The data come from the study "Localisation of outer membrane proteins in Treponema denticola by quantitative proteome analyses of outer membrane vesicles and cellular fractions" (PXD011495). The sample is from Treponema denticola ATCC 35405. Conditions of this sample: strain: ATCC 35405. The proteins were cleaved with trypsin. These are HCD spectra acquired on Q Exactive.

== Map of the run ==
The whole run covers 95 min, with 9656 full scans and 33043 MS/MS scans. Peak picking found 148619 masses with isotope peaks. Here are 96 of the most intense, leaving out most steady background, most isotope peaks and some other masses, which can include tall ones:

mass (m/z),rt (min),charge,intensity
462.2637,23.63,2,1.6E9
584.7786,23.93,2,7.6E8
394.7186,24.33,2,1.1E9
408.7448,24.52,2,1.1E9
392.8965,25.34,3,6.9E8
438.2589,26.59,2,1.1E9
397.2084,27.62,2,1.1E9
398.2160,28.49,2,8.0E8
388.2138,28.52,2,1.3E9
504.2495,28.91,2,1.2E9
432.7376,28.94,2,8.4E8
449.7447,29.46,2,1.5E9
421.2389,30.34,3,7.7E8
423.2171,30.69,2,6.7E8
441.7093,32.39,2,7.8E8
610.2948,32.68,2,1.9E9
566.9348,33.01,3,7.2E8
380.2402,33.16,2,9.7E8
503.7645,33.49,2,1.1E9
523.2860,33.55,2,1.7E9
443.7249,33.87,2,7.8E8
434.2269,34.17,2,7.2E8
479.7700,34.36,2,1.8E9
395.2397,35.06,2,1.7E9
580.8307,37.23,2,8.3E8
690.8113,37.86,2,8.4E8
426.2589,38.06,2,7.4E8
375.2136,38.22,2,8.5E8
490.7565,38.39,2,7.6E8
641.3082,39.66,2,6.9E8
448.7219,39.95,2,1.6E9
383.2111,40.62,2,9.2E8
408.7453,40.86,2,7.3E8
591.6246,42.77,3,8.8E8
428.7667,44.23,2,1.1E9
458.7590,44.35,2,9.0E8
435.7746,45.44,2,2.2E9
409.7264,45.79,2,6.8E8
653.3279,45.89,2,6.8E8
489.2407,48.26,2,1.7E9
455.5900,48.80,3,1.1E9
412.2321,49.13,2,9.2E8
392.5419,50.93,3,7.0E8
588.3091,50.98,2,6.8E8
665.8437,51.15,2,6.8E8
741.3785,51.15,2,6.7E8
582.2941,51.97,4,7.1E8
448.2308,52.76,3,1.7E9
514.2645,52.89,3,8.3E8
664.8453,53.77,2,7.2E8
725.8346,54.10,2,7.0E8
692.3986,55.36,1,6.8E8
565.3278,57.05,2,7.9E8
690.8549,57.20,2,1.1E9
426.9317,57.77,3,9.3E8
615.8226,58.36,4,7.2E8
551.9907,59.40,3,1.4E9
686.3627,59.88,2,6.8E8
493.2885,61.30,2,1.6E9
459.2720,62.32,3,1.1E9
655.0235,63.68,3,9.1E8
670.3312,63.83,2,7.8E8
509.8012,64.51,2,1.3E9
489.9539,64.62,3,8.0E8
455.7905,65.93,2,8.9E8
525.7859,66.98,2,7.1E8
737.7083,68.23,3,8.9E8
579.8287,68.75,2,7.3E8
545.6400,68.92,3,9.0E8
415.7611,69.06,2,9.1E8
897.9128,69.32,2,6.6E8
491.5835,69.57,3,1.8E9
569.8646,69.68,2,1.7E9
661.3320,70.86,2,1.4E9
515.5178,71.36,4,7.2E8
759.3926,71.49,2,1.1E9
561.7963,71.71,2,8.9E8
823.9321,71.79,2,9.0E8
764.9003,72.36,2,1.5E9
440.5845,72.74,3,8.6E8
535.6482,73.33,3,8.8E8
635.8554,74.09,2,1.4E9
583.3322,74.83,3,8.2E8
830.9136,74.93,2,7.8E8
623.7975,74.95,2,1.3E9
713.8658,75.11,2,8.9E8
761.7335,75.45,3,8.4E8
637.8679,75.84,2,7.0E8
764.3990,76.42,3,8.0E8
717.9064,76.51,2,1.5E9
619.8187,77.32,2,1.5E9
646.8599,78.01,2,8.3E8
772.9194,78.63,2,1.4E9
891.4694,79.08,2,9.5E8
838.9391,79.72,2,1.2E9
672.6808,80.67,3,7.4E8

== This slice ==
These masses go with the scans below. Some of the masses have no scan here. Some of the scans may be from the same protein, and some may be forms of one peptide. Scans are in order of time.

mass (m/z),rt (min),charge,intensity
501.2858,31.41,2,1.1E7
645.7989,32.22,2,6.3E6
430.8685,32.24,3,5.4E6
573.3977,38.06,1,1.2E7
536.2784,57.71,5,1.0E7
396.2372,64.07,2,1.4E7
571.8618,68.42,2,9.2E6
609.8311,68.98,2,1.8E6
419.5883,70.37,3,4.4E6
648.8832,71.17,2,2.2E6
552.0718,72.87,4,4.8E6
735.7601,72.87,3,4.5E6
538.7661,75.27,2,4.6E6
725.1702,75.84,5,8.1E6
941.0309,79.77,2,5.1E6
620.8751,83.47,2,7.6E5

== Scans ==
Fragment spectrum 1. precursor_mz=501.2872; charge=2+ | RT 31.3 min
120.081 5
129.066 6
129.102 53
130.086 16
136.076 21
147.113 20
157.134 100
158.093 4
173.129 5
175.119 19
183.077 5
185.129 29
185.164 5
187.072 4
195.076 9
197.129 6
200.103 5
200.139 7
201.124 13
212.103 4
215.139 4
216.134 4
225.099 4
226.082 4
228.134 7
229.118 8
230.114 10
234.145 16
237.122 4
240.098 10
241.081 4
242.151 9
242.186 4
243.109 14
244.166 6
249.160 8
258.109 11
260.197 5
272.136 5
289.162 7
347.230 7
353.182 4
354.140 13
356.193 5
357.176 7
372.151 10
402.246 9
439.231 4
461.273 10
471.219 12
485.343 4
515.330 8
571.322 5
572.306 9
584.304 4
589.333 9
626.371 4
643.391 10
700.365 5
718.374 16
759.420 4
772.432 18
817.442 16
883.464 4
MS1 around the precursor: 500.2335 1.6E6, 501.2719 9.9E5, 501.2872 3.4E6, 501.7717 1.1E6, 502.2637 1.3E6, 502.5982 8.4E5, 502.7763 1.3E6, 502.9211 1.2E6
Assignment: AIVEQNISK (prob. 99%)
From: Enoate reductase, putative (TDE_2205, Q73KL3)
Peaks accounted for:
- y1-H2O, 129.102
- y1-NH3, 130.086
- y1, 147.113
- a2, 157.134
- b2, 185.129
- y2-H2O, 216.134
- y2, 234.145
- y3, 347.230
- internal EQN-H2O, 354.140
- internal QNI, 356.193
- internal VEQ, 357.176
- internal EQN, 372.151
- y4, 461.273
- internal VEQN, 471.219
- y5-H2O, 571.322
- y5-NH3, 572.306
- y5, 589.333
- y6-H2O, 700.365
- y6, 718.374
- y7, 817.442

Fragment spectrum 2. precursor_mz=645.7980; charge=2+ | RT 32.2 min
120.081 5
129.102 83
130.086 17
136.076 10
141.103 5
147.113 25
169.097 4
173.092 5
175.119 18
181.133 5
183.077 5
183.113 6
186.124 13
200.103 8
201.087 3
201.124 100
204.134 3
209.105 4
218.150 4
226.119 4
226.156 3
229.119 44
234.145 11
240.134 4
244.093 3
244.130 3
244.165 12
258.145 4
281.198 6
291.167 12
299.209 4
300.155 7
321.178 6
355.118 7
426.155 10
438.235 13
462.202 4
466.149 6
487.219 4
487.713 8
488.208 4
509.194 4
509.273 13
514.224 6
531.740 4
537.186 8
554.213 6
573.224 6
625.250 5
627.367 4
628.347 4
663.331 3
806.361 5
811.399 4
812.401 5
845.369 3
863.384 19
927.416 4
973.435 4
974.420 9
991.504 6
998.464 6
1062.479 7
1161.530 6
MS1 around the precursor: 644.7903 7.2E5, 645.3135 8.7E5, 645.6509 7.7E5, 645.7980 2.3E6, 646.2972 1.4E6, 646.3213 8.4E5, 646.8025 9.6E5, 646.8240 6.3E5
Assignment: DLAQGC[Carbamidomethyl]HAFGSK (prob. 99%)
From: Enoate reductase, putative (TDE_2205, Q73KL3)
Peaks accounted for:
- imm F, 120.081
- y1-H2O, 129.102
- y1-NH3, 130.086
- y1, 147.113
- internal AQ, 200.103
- a2, 201.124
- internal HA, 209.105
- b2, 229.119
- y2, 234.145
- y3, 291.167
- b3, 300.155
- internal GC[Carbamidomethyl]H, 355.118
- internal GC[Carbamidomethyl]HA, 426.155
- y4, 438.235
- y9-H2O^2, 487.219
- y9-NH3^2, 487.713
- y5, 509.273
- y10^2, 531.740
- y7, 806.361
- y8-H2O, 845.369
- y8, 863.384
- y9-H2O, 973.435
- y9-NH3, 974.420
- y10, 1062.479

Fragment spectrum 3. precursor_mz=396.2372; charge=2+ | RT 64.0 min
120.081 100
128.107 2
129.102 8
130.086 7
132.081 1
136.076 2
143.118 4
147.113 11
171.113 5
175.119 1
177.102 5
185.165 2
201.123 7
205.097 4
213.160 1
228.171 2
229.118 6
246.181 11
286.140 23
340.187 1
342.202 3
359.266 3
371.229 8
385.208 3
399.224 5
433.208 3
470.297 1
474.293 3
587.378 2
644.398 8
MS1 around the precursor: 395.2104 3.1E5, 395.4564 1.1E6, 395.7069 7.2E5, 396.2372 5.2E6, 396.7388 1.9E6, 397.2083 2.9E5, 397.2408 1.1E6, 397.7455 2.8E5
Assignment: FGLDIVK (prob. 99%)
From: Enoate reductase, putative (TDE_2205, Q73KL3)
Peaks accounted for:
- imm F, 120.081
- y1-H2O, 129.102
- y1-NH3, 130.086
- internal GL-CO, 143.118
- y1, 147.113
- internal GL, 171.113
- a2, 177.102
- internal IV-CO, 185.165
- internal LD-CO, 201.123
- b2, 205.097
- internal IV, 213.160
- y2-H2O, 228.171
- internal LD, 229.118
- y2, 246.181
- internal GLD, 286.140
- internal LDI, 342.202
- y3, 359.266
- internal GLDI, 399.224
- b4, 433.208
- y4, 474.293
- y5, 587.378
- y6, 644.398

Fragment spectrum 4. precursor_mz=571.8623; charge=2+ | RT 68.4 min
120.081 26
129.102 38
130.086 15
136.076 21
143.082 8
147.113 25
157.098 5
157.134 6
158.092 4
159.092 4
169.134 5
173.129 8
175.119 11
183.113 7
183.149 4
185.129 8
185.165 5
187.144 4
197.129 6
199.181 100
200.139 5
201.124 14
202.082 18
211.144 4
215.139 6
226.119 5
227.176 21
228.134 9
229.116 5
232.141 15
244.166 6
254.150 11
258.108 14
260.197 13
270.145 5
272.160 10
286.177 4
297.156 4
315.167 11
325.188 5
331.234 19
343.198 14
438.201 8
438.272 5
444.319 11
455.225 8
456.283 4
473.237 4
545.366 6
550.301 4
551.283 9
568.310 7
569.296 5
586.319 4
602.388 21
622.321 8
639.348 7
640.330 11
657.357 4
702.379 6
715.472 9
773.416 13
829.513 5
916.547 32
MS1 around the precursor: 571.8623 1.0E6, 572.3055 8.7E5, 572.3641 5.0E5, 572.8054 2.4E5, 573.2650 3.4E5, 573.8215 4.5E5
Assignment: IISNLGTLALK (prob. 99%)
From: TPR domain protein (TDE_0213, Q73R78)
Peaks accounted for:
- y1-H2O, 129.102
- y1-NH3, 130.086
- y1, 147.113
- a2, 199.181
- b2, 227.176
- internal LGT-H2O, 254.150
- y2, 260.197
- internal LGT, 272.160
- internal TLA, 286.177
- internal ISN-H2O, 297.156
- internal ISN, 315.167
- y3, 331.234
- internal GTLA, 343.198
- y4, 444.319
- y5, 545.366
- y6, 602.388
- y7, 715.472
- y8, 829.513
- y9, 916.547

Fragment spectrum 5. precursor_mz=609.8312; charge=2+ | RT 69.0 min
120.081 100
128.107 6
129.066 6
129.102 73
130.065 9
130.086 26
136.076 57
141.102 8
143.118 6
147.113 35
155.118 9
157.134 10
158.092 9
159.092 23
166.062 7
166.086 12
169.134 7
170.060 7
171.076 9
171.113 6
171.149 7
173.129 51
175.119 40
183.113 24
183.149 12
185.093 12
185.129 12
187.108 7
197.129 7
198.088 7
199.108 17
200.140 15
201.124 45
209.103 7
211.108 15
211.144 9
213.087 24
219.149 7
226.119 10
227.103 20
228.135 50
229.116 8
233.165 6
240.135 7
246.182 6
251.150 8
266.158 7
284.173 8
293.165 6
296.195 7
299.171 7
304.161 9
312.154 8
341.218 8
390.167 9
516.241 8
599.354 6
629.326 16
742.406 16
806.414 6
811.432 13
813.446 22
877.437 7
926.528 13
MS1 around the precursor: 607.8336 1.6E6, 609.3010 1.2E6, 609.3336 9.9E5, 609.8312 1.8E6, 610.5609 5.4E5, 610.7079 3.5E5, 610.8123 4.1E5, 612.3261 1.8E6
Assignment: LNLALLM[Oxidation]EER as its M+1 isotope (prob. 98%)
From: TPR domain protein (TDE_0213, Q73R78)
Peaks accounted for:
- y1-NH3, 158.092
- y1, 175.119
- a2, 200.140
- b2-NH3, 211.108
- b2, 228.135
- y2, 304.161
- b3, 341.218
- y4-CH4SO, 516.241
- y5-CH4SO, 629.326
- y6-CH4SO, 742.406
- y6, 806.414
- y7-CH4SO, 813.446
- y7, 877.437
- y8-CH4SO, 926.528

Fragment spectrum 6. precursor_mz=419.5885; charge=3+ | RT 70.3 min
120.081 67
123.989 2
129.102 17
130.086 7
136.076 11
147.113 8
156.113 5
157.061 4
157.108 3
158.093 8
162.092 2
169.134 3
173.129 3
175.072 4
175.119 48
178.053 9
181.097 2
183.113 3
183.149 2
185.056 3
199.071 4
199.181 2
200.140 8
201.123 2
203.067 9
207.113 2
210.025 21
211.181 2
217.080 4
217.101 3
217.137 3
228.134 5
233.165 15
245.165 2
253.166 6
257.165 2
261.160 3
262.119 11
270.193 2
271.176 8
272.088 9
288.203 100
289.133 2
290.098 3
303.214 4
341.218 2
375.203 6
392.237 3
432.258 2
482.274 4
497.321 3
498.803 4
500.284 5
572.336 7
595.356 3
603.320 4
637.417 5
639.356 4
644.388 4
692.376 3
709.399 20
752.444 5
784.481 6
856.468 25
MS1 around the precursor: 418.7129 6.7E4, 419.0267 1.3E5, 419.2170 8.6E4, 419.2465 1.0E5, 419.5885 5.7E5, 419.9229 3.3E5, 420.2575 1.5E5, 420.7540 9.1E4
Assignment: IFNLLRPDIR (prob. 99%)
From: TPR domain protein (TDE_0213, Q73R78)
Peaks accounted for:
- imm F, 120.081
- y1-H2O, 157.108
- y1-NH3, 158.093
- y1, 175.119
- internal NL-CO, 200.140
- internal NL, 228.134
- a2, 233.165
- b2, 261.160
- internal FN, 262.119
- y2-H2O, 270.193
- y2-NH3, 271.176
- y2, 288.203
- internal NLL, 341.218
- b3, 375.203
- y4-H2O, 482.274
- internal NLLR, 497.321
- y8^2, 498.803
- y4, 500.284
- y9^2, 572.336
- y5-NH3, 639.356
- y6-NH3, 752.444

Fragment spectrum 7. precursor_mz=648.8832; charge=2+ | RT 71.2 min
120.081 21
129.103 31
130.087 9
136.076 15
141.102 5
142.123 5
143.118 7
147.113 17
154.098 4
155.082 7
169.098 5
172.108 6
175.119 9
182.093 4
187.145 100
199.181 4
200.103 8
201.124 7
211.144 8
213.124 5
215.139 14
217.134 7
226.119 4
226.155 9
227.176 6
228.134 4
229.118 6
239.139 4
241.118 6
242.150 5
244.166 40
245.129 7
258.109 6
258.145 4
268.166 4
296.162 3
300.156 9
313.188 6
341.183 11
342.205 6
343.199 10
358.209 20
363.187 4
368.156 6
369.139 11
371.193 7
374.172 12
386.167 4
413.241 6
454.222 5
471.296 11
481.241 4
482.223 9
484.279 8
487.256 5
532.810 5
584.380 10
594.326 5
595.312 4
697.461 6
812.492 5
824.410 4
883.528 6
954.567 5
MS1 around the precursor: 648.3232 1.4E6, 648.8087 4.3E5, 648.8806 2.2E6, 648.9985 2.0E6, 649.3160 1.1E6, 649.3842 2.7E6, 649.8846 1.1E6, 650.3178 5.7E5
Assignment: TIQAADLLLNPK (prob. 99%)
From: Enoate reductase, putative (TDE_2205, Q73KL3)
Peaks accounted for:
- y1-H2O, 129.103
- y1-NH3, 130.087
- y1, 147.113
- internal QA-CO, 172.108
- a2, 187.145
- internal LL-CO, 199.181
- internal QA, 200.103
- internal DL-CO, 201.124
- b2, 215.139
- y2-H2O, 226.155
- internal LL, 227.176
- internal LN, 228.134
- internal DL, 229.118
- internal IQ, 242.150
- y2, 244.166
- internal AAD, 258.109
- internal ADL, 300.156
- internal IQA, 313.188
- y3-NH3, 341.183
- internal DLL, 342.205
- b3, 343.199
- y3, 358.209
- internal AADL, 371.193
- internal QAAD, 386.167
- internal ADLL, 413.241
- y4, 471.296
- y10-H2O^2, 532.810
- y5, 584.380
- y6, 697.461
- y7, 812.492
- y8, 883.528
- y9, 954.567

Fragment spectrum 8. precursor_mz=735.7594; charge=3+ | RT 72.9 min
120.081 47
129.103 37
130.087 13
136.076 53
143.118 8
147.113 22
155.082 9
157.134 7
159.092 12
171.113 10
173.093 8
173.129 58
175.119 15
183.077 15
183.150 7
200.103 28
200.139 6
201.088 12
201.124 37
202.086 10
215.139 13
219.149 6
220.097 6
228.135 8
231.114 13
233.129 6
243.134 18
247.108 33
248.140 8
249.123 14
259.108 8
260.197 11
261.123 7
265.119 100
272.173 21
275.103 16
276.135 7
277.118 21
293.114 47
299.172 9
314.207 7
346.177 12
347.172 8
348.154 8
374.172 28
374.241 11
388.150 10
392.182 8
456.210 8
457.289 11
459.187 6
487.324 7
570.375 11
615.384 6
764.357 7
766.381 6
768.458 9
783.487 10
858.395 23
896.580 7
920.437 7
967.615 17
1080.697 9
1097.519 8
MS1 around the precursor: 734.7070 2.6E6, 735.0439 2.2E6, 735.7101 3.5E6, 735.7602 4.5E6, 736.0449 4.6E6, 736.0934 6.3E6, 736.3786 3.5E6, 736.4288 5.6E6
Assignment: TVLEINPDDKIALNVLGKPR (prob. 99%)
From: TPR domain protein (TDE_0213, Q73R78)
Peaks accounted for:
- a2, 173.129
- y1, 175.119
- b2, 201.124
- y2, 272.173
- internal ALN, 299.172
- b3, 314.207
- internal PDDK, 456.210
- y4, 457.289
- y5, 570.375
- y14^2, 768.458
- y7, 783.487
- y8, 896.580
- y9, 967.615
- y10, 1080.697

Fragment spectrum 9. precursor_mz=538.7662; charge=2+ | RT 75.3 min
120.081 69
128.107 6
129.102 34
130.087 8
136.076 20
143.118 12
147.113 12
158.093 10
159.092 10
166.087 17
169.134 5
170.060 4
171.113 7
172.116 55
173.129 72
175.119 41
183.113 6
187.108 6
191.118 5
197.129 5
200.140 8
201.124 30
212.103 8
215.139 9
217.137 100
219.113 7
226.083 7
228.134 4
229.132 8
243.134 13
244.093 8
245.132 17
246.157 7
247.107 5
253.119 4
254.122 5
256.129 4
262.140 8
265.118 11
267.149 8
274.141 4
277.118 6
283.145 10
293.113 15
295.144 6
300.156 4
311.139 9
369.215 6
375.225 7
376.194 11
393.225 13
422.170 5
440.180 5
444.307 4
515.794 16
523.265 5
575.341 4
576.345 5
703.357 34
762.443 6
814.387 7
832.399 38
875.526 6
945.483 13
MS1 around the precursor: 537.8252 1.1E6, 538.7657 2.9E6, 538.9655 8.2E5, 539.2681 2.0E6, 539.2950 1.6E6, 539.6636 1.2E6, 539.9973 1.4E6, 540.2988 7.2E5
Assignment: MLEYFFAR (prob. 95%)
From: Enoate reductase, putative (TDE_2205, Q73KL3)
Peaks accounted for:
- imm F, 120.081
- imm Y, 136.076
- y1-NH3, 158.093
- y1, 175.119
- internal FA-CO, 191.118
- internal LE-CO, 215.139
- a2, 217.137
- internal FA, 219.113
- y2-NH3, 229.132
- internal LE, 243.134
- b2, 245.132
- y2, 246.157
- y4-NH3^2, 262.140
- internal EY-CO, 265.118
- internal FF-CO, 267.149
- internal YF-CO, 283.145
- internal EY, 293.113
- internal FF, 295.144
- internal YF, 311.139
- y3-NH3, 376.194
- y3, 393.225
- internal EYF-H2O, 422.170
- internal EYF, 440.180
- y4-NH3, 523.265
- y5, 703.357
- y6-H2O, 814.387
- y6, 832.399
- y7, 945.483

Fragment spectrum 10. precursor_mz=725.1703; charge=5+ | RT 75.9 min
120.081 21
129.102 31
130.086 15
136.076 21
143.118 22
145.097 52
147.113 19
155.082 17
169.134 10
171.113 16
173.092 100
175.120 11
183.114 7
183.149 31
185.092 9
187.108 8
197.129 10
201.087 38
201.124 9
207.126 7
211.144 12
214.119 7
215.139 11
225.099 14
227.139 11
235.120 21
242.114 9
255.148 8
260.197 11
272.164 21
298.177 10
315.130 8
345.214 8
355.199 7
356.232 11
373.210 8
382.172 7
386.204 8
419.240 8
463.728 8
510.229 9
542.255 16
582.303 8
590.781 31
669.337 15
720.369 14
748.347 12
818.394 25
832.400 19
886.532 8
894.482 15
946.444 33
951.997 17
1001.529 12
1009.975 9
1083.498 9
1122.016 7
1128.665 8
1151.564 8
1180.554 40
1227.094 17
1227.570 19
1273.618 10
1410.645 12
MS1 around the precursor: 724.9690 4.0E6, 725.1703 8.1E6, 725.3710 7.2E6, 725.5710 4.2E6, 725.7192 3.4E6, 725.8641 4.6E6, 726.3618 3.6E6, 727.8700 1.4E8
Assignment: AEGGVGLLTTGLVPISHGIDHSVTEPHNYSYFPR as its M+1 isotope (prob. 90%)
From: Enoate reductase, putative (TDE_2205, Q73KL3)
Peaks accounted for:
- imm F, 120.081
- imm Y, 136.076
- internal GL-CO, 143.118
- internal VP-CO, 169.134
- internal GL, 171.113
- a2, 173.092
- y1, 175.120
- internal IS-H2O, 183.114
- internal PI-CO, 183.149
- internal SV, 187.108
- internal VP, 197.129
- b2, 201.087
- internal IS, 201.124
- internal PH-CO, 207.126
- internal PI, 211.144
- internal GGV, 214.119
- internal LT, 215.139
- internal SH, 225.099
- internal PH, 235.120
- y2-NH3, 255.148
- internal PIS, 298.177
- b4, 315.130
- internal LTTG, 373.210
- y3, 419.240
- y8^2, 542.255
- y4, 582.303
- y9^2, 590.781
- y5, 669.337
- y19^3, 748.347
- y21^3, 818.394
- y6, 832.400
- y7, 946.444
- y17^2, 1009.975
- y8, 1083.498
- y19^2, 1122.016
- y9, 1180.554
- y21^2, 1227.094
- y11, 1410.645

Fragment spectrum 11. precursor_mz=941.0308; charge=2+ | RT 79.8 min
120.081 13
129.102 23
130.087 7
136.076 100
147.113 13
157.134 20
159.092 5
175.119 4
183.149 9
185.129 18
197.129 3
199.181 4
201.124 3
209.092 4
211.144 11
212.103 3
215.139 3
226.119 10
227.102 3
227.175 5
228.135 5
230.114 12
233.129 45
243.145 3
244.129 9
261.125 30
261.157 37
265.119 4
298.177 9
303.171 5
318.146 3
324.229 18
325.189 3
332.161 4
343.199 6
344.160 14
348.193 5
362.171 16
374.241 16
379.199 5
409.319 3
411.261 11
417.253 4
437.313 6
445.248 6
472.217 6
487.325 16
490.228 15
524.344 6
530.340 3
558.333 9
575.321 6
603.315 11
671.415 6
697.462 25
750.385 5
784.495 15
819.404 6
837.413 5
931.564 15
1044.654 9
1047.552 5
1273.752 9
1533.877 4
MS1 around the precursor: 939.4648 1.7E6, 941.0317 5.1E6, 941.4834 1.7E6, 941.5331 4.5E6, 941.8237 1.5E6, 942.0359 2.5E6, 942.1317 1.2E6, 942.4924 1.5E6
Assignment: ALYPYTQLFSPILINK (prob. 99%)
From: Enoate reductase, putative (TDE_2205, Q73KL3)
Peaks accounted for:
- imm F, 120.081
- y1-H2O, 129.102
- y1-NH3, 130.087
- imm Y, 136.076
- y1, 147.113
- a2, 157.134
- internal PI-CO, 183.149
- b2, 185.129
- internal IL-CO, 199.181
- internal PI, 211.144
- internal TQ-H2O, 212.103
- internal IL, 227.175
- internal IN, 228.135
- internal TQ, 230.114
- internal YP-CO, 233.129
- y2-H2O, 243.145
- y2-NH3, 244.129
- internal YP, 261.125
- y2, 261.157
- internal YT, 265.119
- internal SPI, 298.177
- internal PIL, 324.229
- internal TQL-H2O, 325.189
- internal FSP, 332.161
- internal TQL, 343.199
- internal PYT-H2O, 344.160
- b3, 348.193
- internal PYT, 362.171
- y3, 374.241
- internal SPIL, 411.261
- a4, 417.253
- internal PILI, 437.313
- b4, 445.248
- y4, 487.325
- internal PYTQ, 490.228
- internal PYTQL, 603.315
- y6, 697.462
- internal PYTQLF, 750.385
- y7, 784.495
- b7-H2O, 819.404
- b7, 837.413
- y8, 931.564
- y9, 1044.654
- y11, 1273.752
- y13, 1533.877

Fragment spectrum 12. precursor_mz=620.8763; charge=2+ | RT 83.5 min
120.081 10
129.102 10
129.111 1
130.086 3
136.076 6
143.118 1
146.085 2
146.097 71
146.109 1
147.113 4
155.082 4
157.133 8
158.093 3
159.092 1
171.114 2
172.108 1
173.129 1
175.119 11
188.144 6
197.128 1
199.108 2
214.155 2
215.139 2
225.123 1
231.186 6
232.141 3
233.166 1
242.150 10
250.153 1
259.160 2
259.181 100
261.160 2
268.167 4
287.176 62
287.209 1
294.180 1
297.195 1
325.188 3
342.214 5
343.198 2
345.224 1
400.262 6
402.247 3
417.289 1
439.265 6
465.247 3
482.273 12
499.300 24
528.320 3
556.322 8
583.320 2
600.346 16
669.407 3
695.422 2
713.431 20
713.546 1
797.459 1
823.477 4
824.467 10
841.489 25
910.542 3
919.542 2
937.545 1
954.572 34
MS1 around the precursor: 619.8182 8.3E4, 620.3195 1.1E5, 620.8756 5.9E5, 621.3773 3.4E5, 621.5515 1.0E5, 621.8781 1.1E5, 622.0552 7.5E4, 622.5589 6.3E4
Assignment: [Delta:H(2)C(2)]-IFIQLTPGLGR (prob. 85%)
From: Enoate reductase, putative (TDE_2205, Q73KL3)
Peaks accounted for:
- imm F, 120.081
- internal GL-CO, 143.118
- internal PG, 155.082
- y1-NH3, 158.093
- internal GL, 171.114
- y1, 175.119
- internal LT-H2O, 197.128
- internal TP, 199.108
- internal IQ-CO, 214.155
- internal LT, 215.139
- y2, 232.141
- internal FI-CO, 233.166
- internal IQ, 242.150
- y5^2, 250.153
- a2, 259.181
- internal FI, 261.160
- internal PGL, 268.167
- b2, 287.176
- internal PGLG, 325.188
- internal QLT, 343.198
- y3, 345.224
- b3, 400.262
- y4, 402.247
- y5-NH3, 482.273
- y5, 499.300
- b4, 528.320
- y6-NH3, 583.320
- y6, 600.346
- y7-H2O, 695.422
- y7, 713.431
- y8-H2O, 823.477
- y8-NH3, 824.467
- y8, 841.489
- y9-NH3, 937.545
- y9, 954.572

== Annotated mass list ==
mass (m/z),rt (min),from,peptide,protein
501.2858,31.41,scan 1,AIVEQNISK,"Enoate reductase, putative (Q73KL3)"
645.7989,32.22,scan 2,DLAQGC[Carbamidomethyl]HAFGSK,"Enoate reductase, putative (Q73KL3)"
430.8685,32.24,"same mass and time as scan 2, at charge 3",DLAQGC[Carbamidomethyl]HAFGSK,"Enoate reductase, putative (Q73KL3)"
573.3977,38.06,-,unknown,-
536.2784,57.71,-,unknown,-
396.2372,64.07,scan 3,FGLDIVK,"Enoate reductase, putative (Q73KL3)"
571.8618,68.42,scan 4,IISNLGTLALK,TPR domain protein (Q73R78)
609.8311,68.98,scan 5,LNLALLM[Oxidation]EER as its M+1 isotope,TPR domain protein (Q73R78)
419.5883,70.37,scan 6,IFNLLRPDIR,TPR domain protein (Q73R78)
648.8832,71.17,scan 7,TIQAADLLLNPK,"Enoate reductase, putative (Q73KL3)"
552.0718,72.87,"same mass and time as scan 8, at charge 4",TVLEINPDDKIALNVLGKPR,TPR domain protein (Q73R78)
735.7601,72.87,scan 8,TVLEINPDDKIALNVLGKPR,TPR domain protein (Q73R78)
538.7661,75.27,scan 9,MLEYFFAR,"Enoate reductase, putative (Q73KL3)"
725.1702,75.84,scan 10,AEGGVGLLTTGLVPISHGIDHSVTEPHNYSYFPR as its M+1 isotope,"Enoate reductase, putative (Q73KL3)"
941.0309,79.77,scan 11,ALYPYTQLFSPILINK,"Enoate reductase, putative (Q73KL3)"
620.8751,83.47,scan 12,[Delta:H(2)C(2)]-IFIQLTPGLGR,"Enoate reductase, putative (Q73KL3)"

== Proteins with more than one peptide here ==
- Scans 1, 2, 3, 7, 9, 10, 11 and 12: 8 peptides of Enoate reductase, putative (TDE_2205, Q73KL3). These scans cover residues 4-19, 47-88, 101-123, 215-221, 539-550 and 628-636 of its 726 residues.
- Scans 4, 5, 6 and 8: 4 peptides of TPR domain protein (TDE_0213, Q73R78). These scans cover residues 77-86, 124-133, 337-347 and 360-379 of its 380 residues.